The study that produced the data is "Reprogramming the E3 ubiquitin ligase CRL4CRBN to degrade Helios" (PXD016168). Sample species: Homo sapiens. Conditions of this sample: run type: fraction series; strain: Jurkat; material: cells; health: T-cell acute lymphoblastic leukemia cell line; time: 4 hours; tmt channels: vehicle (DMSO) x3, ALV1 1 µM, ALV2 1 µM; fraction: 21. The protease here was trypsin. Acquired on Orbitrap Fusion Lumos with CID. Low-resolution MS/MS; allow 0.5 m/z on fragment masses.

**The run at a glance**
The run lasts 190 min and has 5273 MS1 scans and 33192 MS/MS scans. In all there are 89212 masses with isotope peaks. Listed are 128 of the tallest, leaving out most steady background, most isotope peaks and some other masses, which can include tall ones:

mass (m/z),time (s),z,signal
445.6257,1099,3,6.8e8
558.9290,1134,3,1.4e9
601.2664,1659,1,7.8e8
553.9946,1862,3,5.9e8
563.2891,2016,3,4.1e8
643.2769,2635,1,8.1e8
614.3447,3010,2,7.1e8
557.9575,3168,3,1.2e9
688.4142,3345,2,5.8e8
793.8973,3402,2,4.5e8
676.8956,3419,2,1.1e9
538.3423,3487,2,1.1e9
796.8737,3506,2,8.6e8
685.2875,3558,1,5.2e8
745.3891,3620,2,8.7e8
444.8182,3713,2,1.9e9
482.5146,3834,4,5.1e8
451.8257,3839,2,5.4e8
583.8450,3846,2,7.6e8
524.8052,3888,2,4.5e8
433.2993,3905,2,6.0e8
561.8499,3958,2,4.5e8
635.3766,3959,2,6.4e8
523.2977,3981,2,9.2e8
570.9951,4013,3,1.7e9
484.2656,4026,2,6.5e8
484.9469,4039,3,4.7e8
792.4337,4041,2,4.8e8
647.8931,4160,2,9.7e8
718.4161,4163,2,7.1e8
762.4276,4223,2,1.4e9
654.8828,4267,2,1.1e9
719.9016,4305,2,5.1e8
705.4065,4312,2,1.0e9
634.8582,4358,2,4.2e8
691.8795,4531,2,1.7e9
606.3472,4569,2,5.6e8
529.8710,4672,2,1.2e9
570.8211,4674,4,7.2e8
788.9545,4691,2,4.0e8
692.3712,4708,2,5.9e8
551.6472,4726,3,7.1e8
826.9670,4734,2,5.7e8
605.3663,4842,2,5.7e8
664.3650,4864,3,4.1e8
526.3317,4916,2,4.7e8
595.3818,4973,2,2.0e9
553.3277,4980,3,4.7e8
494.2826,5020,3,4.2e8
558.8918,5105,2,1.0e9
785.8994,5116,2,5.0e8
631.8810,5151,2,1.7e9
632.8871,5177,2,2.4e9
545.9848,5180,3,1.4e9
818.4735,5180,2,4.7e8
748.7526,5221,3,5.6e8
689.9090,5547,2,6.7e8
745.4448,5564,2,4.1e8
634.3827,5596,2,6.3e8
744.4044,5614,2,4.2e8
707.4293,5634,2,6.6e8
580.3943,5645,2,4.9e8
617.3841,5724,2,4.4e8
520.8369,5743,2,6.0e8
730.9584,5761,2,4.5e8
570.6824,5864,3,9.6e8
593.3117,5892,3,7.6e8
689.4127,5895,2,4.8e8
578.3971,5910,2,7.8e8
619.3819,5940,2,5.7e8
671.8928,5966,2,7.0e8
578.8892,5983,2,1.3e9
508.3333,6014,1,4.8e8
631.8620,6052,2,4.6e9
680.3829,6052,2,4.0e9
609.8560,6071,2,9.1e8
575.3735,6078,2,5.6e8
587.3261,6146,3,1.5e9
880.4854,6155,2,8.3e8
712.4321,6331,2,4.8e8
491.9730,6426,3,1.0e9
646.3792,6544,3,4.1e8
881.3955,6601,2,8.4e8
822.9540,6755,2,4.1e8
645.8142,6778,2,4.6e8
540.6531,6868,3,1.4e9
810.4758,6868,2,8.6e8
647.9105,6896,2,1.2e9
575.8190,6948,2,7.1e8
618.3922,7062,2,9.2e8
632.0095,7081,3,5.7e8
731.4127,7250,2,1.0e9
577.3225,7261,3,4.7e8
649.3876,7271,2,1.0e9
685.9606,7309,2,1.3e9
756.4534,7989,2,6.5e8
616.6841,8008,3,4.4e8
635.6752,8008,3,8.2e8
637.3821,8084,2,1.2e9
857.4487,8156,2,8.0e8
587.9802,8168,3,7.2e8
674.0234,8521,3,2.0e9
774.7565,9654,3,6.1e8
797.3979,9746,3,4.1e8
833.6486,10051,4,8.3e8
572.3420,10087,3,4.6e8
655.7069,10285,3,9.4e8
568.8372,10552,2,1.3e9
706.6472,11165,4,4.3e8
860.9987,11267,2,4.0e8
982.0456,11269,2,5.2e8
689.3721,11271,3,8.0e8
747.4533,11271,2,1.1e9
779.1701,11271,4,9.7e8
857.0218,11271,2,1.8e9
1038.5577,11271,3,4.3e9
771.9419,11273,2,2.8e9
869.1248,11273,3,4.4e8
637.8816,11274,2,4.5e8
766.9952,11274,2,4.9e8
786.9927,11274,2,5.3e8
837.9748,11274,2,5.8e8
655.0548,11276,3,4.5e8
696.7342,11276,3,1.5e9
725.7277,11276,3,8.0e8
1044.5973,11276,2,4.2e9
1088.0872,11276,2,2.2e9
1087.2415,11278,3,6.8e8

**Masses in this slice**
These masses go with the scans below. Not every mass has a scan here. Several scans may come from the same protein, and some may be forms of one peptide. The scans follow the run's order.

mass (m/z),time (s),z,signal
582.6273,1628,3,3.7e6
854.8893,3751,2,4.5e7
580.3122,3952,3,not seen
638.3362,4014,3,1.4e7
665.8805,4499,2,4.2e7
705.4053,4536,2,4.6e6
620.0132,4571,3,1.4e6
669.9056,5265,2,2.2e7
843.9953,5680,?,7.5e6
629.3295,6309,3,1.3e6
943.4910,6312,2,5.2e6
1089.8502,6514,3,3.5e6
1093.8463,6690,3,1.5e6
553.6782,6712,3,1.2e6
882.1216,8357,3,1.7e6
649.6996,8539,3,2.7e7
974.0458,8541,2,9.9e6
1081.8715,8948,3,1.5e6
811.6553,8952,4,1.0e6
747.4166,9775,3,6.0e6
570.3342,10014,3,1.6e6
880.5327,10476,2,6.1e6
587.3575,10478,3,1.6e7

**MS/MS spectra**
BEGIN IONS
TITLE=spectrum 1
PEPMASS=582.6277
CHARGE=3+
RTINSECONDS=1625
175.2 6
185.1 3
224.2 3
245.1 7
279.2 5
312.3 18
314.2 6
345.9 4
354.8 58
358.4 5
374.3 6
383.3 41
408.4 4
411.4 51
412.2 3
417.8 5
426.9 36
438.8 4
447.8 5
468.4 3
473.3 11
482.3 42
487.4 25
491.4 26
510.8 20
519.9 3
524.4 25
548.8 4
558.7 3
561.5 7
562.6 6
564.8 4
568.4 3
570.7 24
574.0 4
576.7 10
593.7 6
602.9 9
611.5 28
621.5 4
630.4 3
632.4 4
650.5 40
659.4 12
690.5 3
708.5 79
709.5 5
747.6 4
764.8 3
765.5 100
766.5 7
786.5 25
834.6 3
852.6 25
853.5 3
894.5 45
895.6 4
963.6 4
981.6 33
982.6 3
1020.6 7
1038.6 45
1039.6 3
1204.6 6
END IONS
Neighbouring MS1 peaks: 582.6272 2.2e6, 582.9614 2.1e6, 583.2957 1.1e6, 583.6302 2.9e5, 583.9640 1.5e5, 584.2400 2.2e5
Top candidate: (tmt)-QEYDESGPSIVHR
Reliability: very strong
Source protein: Actin, cytoplasmic 2 (ACTG1, P63261) (or a close relative)
Annotated peaks:
175.2,y1
312.3,y2
411.4,y3
524.4,y4
611.5,y5
708.5,y6
354.8,y6(2+)
383.3,y7(2+)
852.6,y8
426.9,y8(2+)
548.8,y10(2+)
630.4,y11(2+)
358.4,b1
487.4,b2
650.5,b3
894.5,b5
1038.6,b7
519.9,b7(2+)
568.4,b8(2+)
786.5,b12(2+)
345.9,y6-H2O(2+)
632.4,b3-H2O
1020.6,b7-H2O
510.8,b7-H2O(2+)
1204.6,b9-H2O
602.9,b9-H2O(2+)
659.4,b10-H2O(2+)
482.3,b6-H2O(2+) or y9-H2O(2+)
491.4,y9(2+) or b6(2+)
765.5,b4 or y7
981.6,y9 or b6
576.7,precursor-H2O(3+)
412.2,y3+i
709.5,y6+i
853.5,y8+i
895.6,b5+i
1039.6,b7+i

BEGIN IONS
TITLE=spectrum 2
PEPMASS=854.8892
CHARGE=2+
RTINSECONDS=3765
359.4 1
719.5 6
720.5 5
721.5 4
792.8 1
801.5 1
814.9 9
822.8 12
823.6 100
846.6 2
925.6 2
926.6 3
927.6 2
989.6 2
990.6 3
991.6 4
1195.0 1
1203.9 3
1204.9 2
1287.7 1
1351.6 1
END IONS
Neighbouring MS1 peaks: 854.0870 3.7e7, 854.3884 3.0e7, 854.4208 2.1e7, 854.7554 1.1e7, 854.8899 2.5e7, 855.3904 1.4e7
Top candidate: none found

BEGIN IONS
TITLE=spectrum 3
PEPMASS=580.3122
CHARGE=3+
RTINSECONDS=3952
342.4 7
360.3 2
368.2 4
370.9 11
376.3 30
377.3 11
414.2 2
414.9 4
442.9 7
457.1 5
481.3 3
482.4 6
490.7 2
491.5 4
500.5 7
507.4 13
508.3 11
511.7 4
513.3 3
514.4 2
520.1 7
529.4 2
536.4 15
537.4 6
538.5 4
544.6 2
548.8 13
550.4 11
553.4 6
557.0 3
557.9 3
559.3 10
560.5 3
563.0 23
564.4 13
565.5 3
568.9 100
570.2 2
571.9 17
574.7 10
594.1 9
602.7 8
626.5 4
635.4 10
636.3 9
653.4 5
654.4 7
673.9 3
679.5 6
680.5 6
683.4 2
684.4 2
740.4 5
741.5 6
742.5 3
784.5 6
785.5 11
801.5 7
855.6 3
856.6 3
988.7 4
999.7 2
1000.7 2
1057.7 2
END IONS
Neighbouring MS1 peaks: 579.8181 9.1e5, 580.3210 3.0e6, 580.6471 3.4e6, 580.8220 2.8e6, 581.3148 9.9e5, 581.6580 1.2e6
Top candidate: (tmt)-ALVIDNGSGM(ox)C(cam)K(tmt)
Reliability: very strong
Source protein: Actin, cytoplasmic 2 (ACTG1, P63261)
Annotated peaks:
376.3,y1
536.4,y2
683.4,y3
740.4,y4
370.9,y4(2+)
442.9,y6(2+)
513.3,b3
626.5,b4
741.5,b5
855.6,b6
999.7,b8
574.7,precursor-H2O(3+)
377.3,y1+i
537.4,y2+i
742.5,b5+i

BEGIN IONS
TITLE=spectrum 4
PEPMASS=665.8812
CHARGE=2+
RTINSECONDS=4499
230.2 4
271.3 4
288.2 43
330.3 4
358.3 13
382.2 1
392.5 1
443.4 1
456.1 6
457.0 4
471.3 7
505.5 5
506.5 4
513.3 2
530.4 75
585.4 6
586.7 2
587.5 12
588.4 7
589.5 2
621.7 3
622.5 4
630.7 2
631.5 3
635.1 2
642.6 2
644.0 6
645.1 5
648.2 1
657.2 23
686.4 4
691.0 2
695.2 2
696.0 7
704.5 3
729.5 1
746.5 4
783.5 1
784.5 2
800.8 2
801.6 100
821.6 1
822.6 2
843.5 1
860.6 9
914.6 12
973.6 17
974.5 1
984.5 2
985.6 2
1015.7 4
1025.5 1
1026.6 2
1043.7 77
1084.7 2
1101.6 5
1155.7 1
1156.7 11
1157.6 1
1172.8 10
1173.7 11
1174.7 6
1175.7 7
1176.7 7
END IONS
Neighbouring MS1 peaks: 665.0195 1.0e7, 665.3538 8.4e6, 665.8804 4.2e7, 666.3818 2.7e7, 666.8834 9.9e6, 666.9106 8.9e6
Top candidate: (tmt)-QLNTDLELR
Reliability: very strong
Source protein: Early endosome antigen 1 (EEA1, Q15075)
Annotated peaks:
288.2,y2
530.4,y4
746.5,y6
860.6,y7
973.6,y8
358.3,b1
471.3,b2
585.4,b3
686.4,b4
801.6,b5
914.6,b6
1043.7,b7
1156.7,b8
271.3,y2-NH3
783.5,b5-H2O
784.5,b5-NH3
1026.6,b7-NH3
330.3,a1
1015.7,a7
657.2,precursor-H2O(2+)
974.5,y8+i
1157.6,b8+i

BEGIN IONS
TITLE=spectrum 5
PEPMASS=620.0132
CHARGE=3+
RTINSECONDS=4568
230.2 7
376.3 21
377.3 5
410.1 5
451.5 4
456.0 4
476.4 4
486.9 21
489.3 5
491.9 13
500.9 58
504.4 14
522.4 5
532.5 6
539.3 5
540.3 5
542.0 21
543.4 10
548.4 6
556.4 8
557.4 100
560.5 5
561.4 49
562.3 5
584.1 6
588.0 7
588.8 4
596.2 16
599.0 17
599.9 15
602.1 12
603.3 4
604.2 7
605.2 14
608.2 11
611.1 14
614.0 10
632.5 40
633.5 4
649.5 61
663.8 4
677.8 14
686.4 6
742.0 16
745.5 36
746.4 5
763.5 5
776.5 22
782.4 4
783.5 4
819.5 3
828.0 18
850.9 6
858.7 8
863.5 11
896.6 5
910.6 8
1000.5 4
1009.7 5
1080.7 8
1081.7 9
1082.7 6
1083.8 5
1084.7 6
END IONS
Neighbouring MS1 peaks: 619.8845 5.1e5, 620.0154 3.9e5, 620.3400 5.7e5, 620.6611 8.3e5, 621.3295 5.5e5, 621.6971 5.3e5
Top candidate: (tmt)-WSGTDSHLLAGQK(tmt)
Reliability: very strong
Source protein: Partner and localizer of BRCA2 (PALB2, Q86YC2)
Annotated peaks:
376.3,y1
504.4,y2
561.4,y3
632.5,y4
745.5,y5
858.7,y6
542.0,y8(2+)
560.5,b3
776.5,b5
863.5,b6
1000.5,b7
500.9,b7(2+)
557.4,b8(2+)
649.5,b10(2+)
677.8,b11(2+)
742.0,b12(2+)
543.4,y3-H2O
491.9,b7-H2O(2+)
605.2,b9-H2O(2+)
377.3,y1+i
562.3,y3+i
633.5,y4+i
746.4,y5+i

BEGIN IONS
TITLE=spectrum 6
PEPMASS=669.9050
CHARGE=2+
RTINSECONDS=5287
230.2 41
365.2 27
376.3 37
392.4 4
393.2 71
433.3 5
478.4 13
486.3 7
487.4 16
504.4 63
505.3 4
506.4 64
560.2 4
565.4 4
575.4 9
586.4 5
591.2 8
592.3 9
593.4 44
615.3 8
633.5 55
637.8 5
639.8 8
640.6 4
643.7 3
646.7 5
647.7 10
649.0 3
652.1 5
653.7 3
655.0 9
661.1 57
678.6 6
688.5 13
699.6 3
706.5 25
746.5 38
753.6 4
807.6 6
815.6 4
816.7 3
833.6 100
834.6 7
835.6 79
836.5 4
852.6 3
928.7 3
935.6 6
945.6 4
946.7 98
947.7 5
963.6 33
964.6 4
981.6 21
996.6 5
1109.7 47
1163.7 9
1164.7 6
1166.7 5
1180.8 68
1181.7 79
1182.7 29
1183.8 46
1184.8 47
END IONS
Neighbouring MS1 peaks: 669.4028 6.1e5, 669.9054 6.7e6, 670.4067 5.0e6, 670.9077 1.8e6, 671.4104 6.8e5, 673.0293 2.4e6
Top candidate: (tmt)-YLSLEQK(tmt)
Reliability: strong
Source protein: Early endosome antigen 1 (EEA1, Q15075)
Annotated peaks:
376.3,y1
504.4,y2
633.5,y3
746.5,y4
833.6,y5
946.7,y6
393.2,b1
506.4,b2
593.4,b3
706.5,b4
835.6,b5
963.6,b6
486.3,y2-H2O
487.4,y2-NH3
815.6,y5-H2O
928.7,y6-H2O
575.4,b3-H2O
688.5,b4-H2O
945.6,b6-H2O
365.2,a1
478.4,a2
565.4,a3
807.6,a5
935.6,a6
661.1,precursor-H2O(2+)
505.3,y2+i
834.6,y5+i
836.5,b5+i
947.7,y6+i
964.6,b6+i

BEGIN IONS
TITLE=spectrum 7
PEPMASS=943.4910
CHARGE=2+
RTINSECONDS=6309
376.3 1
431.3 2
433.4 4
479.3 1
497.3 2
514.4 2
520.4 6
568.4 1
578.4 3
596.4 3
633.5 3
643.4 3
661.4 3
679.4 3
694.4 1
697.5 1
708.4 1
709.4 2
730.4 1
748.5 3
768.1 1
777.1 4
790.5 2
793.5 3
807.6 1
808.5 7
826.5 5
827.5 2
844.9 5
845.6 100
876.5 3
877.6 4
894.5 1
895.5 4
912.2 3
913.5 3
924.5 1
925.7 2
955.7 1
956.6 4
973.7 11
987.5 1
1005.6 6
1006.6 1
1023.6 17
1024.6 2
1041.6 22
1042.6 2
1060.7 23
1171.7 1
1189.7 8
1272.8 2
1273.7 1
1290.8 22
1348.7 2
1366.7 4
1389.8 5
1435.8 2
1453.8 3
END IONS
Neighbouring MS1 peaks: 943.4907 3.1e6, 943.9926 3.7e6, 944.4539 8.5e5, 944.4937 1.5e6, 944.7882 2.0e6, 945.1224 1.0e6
Top candidate: FSVYVTESQPDLSGK(tmt)
Reliability: very strong
Source protein: Translation initiation factor eIF2B subunit alpha (EIF2B1, Q14232)
Annotated peaks:
433.4,y2
520.4,y3
633.5,y4
748.5,y5
845.6,y6
973.7,y7
1060.7,y8
1189.7,y9
1290.8,y10
1389.8,y11
777.1,y12(2+)
596.4,b5
826.5,b7
913.5,b8
1041.6,b9
1366.7,b12
1453.8,b13
956.6,y7-NH3
1272.8,y10-H2O
578.4,b5-H2O
679.4,b6-H2O
808.5,b7-H2O
895.5,b8-H2O
1023.6,b9-H2O
1348.7,b12-H2O
1435.8,b13-H2O

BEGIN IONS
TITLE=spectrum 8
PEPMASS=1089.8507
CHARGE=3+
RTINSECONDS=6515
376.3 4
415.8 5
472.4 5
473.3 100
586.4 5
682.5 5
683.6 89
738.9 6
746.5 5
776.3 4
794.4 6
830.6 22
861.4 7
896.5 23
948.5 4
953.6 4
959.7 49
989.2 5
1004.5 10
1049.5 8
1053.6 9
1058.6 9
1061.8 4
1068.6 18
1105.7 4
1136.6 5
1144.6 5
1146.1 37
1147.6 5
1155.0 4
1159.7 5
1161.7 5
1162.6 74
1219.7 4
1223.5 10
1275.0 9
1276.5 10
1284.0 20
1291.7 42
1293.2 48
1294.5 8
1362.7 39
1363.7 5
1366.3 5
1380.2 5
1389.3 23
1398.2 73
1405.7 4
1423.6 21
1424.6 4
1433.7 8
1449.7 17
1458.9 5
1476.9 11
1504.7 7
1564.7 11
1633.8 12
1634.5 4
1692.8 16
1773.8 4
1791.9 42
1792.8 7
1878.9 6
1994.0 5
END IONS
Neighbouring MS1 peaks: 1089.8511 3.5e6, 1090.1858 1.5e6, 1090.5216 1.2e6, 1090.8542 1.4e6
Top candidate: (tmt)-EEEEDSTIEASDQVSDDTVEM(ox)PLPK(tmt)
Reliability: very strong
Source protein: Nucleoprotein TPR (TPR, P12270)
Annotated peaks:
376.3,y1
473.3,y2
586.4,y3
683.6,y4
830.6,y5
415.8,y5(2+)
959.7,y6
1058.6,y7
1159.7,y8
1476.9,y11
738.9,y11(2+)
953.6,y15(2+)
989.2,y16(2+)
1053.6,y17(2+)
746.5,b4
861.4,b5
948.5,b6
1049.5,b7
1162.6,b8
1291.7,b9
1362.7,b10
1449.7,b11
1564.7,b12
1692.8,b13
1791.9,b14
896.5,b14(2+)
1878.9,b15
1994.0,b16
1105.7,b18(2+)
1155.0,b19(2+)
1219.7,b20(2+)
1293.2,b21(2+)
1398.2,b23(2+)
1458.9,y11-H2O
1144.6,b8-H2O
1773.8,b14-H2O
1146.1,b19-H2O(2+)
1284.0,b21-H2O(2+)
1389.3,b23-H2O(2+)
1363.7,b10+i
1792.8,b14+i

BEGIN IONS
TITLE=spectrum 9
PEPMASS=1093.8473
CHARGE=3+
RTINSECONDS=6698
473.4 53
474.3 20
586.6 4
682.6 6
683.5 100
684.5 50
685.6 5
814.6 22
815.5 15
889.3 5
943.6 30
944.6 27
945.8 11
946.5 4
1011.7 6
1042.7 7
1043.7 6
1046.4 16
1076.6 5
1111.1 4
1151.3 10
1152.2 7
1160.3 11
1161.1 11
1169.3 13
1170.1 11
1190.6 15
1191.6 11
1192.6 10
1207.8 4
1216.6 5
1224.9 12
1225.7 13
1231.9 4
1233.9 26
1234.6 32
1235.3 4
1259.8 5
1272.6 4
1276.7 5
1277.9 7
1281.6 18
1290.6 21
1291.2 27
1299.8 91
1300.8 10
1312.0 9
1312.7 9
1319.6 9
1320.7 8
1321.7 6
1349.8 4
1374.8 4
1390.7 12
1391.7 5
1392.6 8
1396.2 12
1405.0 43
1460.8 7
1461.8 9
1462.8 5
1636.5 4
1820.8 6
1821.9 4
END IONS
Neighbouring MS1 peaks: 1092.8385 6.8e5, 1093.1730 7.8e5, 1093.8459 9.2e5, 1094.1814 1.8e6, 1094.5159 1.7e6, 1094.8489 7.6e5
Against scan 8, this peptide measures about 11.99 Da heavier. Shared peaks include that scan's y2, y3 and y4.
Top candidate: TREEEEDSTIEASDQVSDDTVEMPLPK(tmt)
Reliability: very strong
Source protein: Nucleoprotein TPR (TPR, P12270)
Annotated peaks:
473.4,y2
586.6,y3
683.5,y4
814.6,y5
943.6,y6
1042.7,y7
1460.8,y11
889.3,b7
1190.6,b10
1319.6,b11
1390.7,b12
1011.7,b18(2+)
1169.3,b21(2+)
1233.9,b22(2+)
1160.3,b21-H2O(2+)
474.3,y2+i
684.5,y4+i
815.5,y5+i
1191.6,b10+i
1320.7,b11+i
1391.7,b12+i

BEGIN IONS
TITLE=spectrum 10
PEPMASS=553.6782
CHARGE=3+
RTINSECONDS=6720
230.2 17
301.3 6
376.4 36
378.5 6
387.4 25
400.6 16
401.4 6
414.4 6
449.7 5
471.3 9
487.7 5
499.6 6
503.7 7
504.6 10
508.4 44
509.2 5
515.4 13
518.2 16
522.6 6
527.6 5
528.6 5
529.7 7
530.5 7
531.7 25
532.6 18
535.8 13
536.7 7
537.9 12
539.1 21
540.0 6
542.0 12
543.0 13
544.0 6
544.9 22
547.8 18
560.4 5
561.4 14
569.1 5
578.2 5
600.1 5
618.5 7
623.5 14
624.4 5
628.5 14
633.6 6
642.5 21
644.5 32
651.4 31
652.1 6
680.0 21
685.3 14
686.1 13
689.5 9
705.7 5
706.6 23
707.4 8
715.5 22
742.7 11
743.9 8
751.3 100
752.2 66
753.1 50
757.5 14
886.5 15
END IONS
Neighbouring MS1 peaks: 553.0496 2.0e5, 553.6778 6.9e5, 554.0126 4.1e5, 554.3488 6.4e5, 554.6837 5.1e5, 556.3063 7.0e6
Top candidate: (tmt)-ALTELEQLRK(tmt)
Reliability: very strong
Source protein: Nucleoprotein TPR (TPR, P12270)
Annotated peaks:
376.4,y1
387.4,y4(2+)
508.4,y6(2+)
623.5,y8(2+)
680.0,y9(2+)
301.3,b1
414.4,b2
515.4,b3
644.5,b4
757.5,b5
886.5,b6
642.5,b9(2+)
628.5,y3-NH3
547.8,precursor-H2O(3+)

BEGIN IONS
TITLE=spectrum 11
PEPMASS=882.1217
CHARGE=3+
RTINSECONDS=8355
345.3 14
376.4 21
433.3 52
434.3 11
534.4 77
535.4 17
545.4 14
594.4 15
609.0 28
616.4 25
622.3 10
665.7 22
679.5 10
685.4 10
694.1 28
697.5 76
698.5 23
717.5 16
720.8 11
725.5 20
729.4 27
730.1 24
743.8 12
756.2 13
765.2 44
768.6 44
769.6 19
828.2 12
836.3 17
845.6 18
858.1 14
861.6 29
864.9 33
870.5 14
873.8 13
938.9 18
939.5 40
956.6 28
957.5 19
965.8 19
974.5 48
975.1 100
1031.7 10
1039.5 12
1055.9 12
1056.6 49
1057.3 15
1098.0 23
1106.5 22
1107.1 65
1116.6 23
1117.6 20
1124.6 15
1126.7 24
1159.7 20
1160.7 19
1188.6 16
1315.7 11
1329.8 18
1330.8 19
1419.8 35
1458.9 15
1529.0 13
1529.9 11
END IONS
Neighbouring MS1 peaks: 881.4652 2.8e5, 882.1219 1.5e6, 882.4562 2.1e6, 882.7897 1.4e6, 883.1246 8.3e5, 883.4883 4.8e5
Top candidate: (tmt)-TDVATGSLGQGLGAAC(cam)GMAYTGK(tmt)
Reliability: very strong
Source protein: Transketolase (TKT, P29401)
Annotated peaks:
376.4,y1
433.3,y2
534.4,y3
697.5,y4
768.6,y5
956.6,y7
1116.6,y8
594.4,y9(2+)
1315.7,y11
743.8,y13(2+)
545.4,b3
616.4,b4
717.5,b5
861.6,b7
1031.7,b9
1159.7,b10
609.0,b11(2+)
1329.8,b12
665.7,b12(2+)
694.1,b13(2+)
729.4,b14(2+)
1529.0,b15
765.2,b15(2+)
873.8,b17(2+)
1055.9,b20(2+)
1106.5,b21(2+)
679.5,y4-H2O
756.2,b15-H2O(2+)
864.9,b17-H2O(2+)
974.5,b19(2+) or b8
434.3,y2+i
535.4,y3+i
698.5,y4+i
769.6,y5+i
957.5,y7+i
1117.6,y8+i
1529.9,b15+i

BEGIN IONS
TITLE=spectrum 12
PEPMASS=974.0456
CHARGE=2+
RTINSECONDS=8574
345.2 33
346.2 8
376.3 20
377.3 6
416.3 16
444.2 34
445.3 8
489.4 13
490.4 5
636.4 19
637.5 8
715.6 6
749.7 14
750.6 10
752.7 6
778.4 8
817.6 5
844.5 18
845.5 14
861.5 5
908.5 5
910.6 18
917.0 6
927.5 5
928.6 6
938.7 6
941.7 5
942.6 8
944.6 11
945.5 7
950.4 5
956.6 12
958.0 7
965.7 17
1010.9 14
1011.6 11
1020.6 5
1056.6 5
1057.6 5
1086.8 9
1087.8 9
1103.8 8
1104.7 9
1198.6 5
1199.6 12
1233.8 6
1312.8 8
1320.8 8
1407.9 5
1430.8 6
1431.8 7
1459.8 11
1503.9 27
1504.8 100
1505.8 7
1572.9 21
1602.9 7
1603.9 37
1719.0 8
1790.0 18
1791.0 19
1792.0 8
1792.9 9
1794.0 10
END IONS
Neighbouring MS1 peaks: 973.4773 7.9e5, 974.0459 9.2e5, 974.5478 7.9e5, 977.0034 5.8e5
Top candidate: (tmt)-DVPSSEQPELFLK(tmt)
Reliability: very strong
Source protein: Serine/threonine-protein phosphatase 2A 56 kDa regulatory subunit epsilon isoform (PPP2R5E, Q16537)
Annotated peaks:
376.3,y1
489.4,y2
636.4,y3
749.7,y4
1103.8,y7
1503.9,y11
752.7,y11(2+)
1602.9,y12
345.2,b1
444.2,b2
715.6,b5
844.5,b6
1198.6,b9
861.5,y5-NH3
416.3,a2
944.6,a7
1430.8,a11
377.3,y1+i
445.3,b2+i
490.4,y2+i
637.5,y3+i

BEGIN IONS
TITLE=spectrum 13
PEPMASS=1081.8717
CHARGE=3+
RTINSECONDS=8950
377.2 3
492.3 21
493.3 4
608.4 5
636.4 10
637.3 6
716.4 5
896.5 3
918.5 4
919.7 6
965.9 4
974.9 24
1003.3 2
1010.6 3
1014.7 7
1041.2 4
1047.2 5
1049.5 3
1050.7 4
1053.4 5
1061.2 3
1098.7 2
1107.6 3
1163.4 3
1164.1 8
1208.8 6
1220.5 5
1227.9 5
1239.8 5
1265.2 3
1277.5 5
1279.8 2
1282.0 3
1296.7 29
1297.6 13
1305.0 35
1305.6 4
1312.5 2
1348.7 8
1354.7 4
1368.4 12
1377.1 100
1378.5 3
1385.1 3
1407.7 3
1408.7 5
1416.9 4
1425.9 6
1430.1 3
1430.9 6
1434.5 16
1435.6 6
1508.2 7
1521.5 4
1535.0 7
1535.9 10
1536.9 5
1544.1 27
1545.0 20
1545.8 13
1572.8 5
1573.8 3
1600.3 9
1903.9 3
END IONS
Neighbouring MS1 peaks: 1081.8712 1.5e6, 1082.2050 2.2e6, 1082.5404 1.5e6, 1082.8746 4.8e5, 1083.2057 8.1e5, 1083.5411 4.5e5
Top candidate: (tmt)-FDGSPGQMGGGGPLR(me2)FEGPQGQLGGGC(cam)PLR
Reliability: strong
Source protein: Pre-mRNA cleavage complex 2 protein Pcf11 (PCF11, O94913)
Annotated peaks:
716.4,y7
1014.7,y10
1239.8,y12
1296.7,y13
1572.8,y15
1041.2,y20(2+)
1227.9,y24(2+)
1305.0,y26(2+)
1377.1,y28(2+)
1434.5,y29(2+)
377.2,b1
492.3,b2
636.4,b4
918.5,b7
1049.5,b8
1220.5,b11
1277.5,b12
974.9,b17(2+)
1003.3,b18(2+)
1407.7,y14-H2O
1408.7,y14-NH3
1368.4,y28-NH3(2+)
608.4,a4
493.3,b2+i
1297.6,y13+i
1573.8,y15+i

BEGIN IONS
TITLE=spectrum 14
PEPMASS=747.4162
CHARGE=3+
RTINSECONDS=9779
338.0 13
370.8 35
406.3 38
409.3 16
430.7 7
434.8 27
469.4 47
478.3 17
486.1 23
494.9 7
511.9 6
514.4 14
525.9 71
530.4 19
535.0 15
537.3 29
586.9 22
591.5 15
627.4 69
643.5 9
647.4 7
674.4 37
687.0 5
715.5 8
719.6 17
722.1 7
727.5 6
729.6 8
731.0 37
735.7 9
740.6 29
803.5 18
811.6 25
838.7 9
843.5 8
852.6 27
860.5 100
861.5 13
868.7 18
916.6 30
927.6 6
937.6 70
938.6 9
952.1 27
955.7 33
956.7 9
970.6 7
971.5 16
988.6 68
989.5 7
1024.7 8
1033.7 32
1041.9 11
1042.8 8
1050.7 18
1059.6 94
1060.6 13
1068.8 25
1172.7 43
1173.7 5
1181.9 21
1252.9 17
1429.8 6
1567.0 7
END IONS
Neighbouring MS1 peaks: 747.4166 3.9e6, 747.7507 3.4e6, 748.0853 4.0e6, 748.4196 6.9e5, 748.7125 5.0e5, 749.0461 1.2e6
Top candidate: (tmt)-VNALLAGSLLAQGEHQAYR
Reliability: very strong
Source protein: NLR family CARD domain-containing protein 3 (NLRC3, Q7RTR2)
Annotated peaks:
409.3,y3
537.3,y4
674.4,y5
338.0,y5(2+)
803.5,y6
860.5,y7
430.7,y7(2+)
988.6,y8
494.9,y8(2+)
1059.6,y9
530.4,y9(2+)
1172.7,y10
586.9,y10(2+)
643.5,y11(2+)
687.0,y12(2+)
1429.8,y13
715.5,y13(2+)
514.4,b3
627.4,b4
740.6,b5
370.8,b5(2+)
811.6,b6
868.7,b7
434.8,b7(2+)
955.7,b8
478.3,b8(2+)
1068.8,b9
535.0,b9(2+)
1181.9,b10
591.5,b10(2+)
1252.9,b11
719.6,b13(2+)
1567.0,b14
852.6,b15(2+)
916.6,b16(2+)
952.1,b17(2+)
1033.7,b18(2+)
970.6,y8-H2O
971.5,y8-NH3
937.6,b8-H2O
1050.7,b9-H2O
525.9,b9-H2O(2+)
1024.7,b18-H2O(2+)
927.6,a8
861.5,y7+i
938.6,b8-H2O+i
989.5,y8+i
1060.6,y9+i
1173.7,y10+i

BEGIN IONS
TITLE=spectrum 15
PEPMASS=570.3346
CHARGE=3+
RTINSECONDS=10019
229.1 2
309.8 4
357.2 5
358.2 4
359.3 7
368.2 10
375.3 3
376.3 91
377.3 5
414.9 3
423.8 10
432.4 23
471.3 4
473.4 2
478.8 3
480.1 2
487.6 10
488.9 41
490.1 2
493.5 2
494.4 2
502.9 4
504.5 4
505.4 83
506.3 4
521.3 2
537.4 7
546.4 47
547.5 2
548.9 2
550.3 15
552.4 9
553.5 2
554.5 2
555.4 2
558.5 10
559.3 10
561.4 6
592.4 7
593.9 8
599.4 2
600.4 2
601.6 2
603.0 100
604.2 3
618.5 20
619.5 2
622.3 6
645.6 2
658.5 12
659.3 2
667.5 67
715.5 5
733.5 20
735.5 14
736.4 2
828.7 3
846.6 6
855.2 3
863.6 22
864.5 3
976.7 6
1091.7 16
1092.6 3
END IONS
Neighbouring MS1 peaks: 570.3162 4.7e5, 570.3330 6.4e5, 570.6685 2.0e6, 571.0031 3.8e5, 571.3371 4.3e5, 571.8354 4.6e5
Top candidate: (tmt)-FGSTLQLDLEK(tmt)
Reliability: very strong
Source protein: R3H and coiled-coil domain-containing protein 1 (R3HCC1, Q9Y3T6)
Annotated peaks:
376.3,y1
505.4,y2
618.5,y3
309.8,y3(2+)
733.5,y4
846.6,y5
487.6,y6(2+)
521.3,b3
622.3,b4
735.5,b5
368.2,b5(2+)
863.6,b6
432.4,b6(2+)
976.7,b7
488.9,b7(2+)
1091.7,b8
546.4,b8(2+)
603.0,b9(2+)
600.4,y3-H2O
715.5,y4-H2O
537.4,b8-H2O(2+)
593.9,b9-H2O(2+)
506.3,y2+i
619.5,y3+i
736.4,b5+i
864.5,b6+i
1092.6,b8+i

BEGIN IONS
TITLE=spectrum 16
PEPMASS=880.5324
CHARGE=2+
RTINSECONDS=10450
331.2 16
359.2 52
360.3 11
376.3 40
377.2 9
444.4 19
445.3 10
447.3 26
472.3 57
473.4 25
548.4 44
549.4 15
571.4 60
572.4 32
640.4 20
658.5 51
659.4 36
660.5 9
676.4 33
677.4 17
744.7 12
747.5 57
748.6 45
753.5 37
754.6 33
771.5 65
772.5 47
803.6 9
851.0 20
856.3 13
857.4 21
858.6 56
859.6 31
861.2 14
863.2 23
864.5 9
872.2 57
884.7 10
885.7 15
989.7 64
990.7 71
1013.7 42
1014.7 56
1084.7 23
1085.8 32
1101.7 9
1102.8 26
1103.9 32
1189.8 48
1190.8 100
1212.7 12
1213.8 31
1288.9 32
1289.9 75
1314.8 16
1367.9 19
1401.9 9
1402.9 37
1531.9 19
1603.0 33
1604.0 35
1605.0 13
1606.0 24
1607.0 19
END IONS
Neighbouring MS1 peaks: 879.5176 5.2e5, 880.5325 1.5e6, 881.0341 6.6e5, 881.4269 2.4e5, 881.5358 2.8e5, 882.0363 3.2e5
Top candidate: (tmt)-EIVSLIEAQTAK(tmt)
Reliability: very strong
Source protein: Pre-mRNA cleavage complex 2 protein Pcf11 (PCF11, O94913)
Annotated peaks:
376.3,y1
447.3,y2
548.4,y3
676.4,y4
747.5,y5
989.7,y7
1102.8,y8
1189.8,y9
1288.9,y10
1401.9,y11
359.2,b1
472.3,b2
571.4,b3
658.5,b4
771.5,b5
884.7,b6
1013.7,b7
1084.7,b8
1212.7,b9
640.4,b4-H2O
753.5,b5-H2O
1367.9,b11-NH3
331.2,a1
444.4,a2
360.3,b1+i
377.2,y1+i
549.4,y3+i
677.4,y4+i

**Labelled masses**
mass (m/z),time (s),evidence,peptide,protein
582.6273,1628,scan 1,(tmt)-QEYDESGPSIVHR,ACTG1 (or a close relative)
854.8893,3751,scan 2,unassigned,-
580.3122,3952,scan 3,(tmt)-ALVIDNGSGM(ox)C(cam)K(tmt),ACTG1
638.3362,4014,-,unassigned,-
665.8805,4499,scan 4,(tmt)-QLNTDLELR,EEA1
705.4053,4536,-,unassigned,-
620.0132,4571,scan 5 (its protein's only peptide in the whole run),(tmt)-WSGTDSHLLAGQK(tmt),PALB2 (rests on one peptide)
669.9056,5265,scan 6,(tmt)-YLSLEQK(tmt),EEA1
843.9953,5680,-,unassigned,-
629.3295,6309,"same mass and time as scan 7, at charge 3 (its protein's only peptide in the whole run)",FSVYVTESQPDLSGK(tmt),EIF2B1 (rests on one peptide)
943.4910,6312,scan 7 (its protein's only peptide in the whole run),FSVYVTESQPDLSGK(tmt),EIF2B1 (rests on one peptide)
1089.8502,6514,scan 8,(tmt)-EEEEDSTIEASDQVSDDTVEM(ox)PLPK(tmt),TPR
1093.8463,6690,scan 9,TREEEEDSTIEASDQVSDDTVEMPLPK(tmt),TPR
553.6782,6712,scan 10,(tmt)-ALTELEQLRK(tmt),TPR
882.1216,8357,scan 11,(tmt)-TDVATGSLGQGLGAAC(cam)GMAYTGK(tmt),TKT
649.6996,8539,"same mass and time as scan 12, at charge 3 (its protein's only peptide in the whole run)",(tmt)-DVPSSEQPELFLK(tmt),PPP2R5E (rests on one peptide)
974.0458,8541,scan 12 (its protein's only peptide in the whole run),(tmt)-DVPSSEQPELFLK(tmt),PPP2R5E (rests on one peptide)
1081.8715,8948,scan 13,(tmt)-FDGSPGQMGGGGPLR(me2)FEGPQGQLGGGC(cam)PLR,PCF11
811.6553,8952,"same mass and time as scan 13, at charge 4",(tmt)-FDGSPGQMGGGGPLR(me2)FEGPQGQLGGGC(cam)PLR,PCF11
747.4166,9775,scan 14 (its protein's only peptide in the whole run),(tmt)-VNALLAGSLLAQGEHQAYR,NLRC3 (rests on one peptide)
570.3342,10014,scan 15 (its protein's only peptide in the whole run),(tmt)-FGSTLQLDLEK(tmt),R3HCC1 (rests on one peptide)
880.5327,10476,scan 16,(tmt)-EIVSLIEAQTAK(tmt),PCF11
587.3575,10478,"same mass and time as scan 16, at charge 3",(tmt)-EIVSLIEAQTAK(tmt),PCF11

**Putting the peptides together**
- Scans 1 and 3: 2 peptides of Actin, cytoplasmic 2 (ACTG1, P63261). These scans cover residues 7-18 and 360-372 of its 375 residues. 1 of the peptides could also come from a close relative.
- Scans 4 and 6: 2 peptides of Early endosome antigen 1 (EEA1, Q15075). These scans cover residues 718-724 and 758-766 of its 1411 residues.
- Scans 8, 9 and 10: 3 peptides of Nucleoprotein TPR (TPR, P12270). These scans cover residues 586-595 and 1831-1857 of its 2363 residues.
- Scans 13 and 16: 2 peptides of Pre-mRNA cleavage complex 2 protein Pcf11 (PCF11, O94913). These scans cover residues 53-64 and 791-820 of its 1555 residues.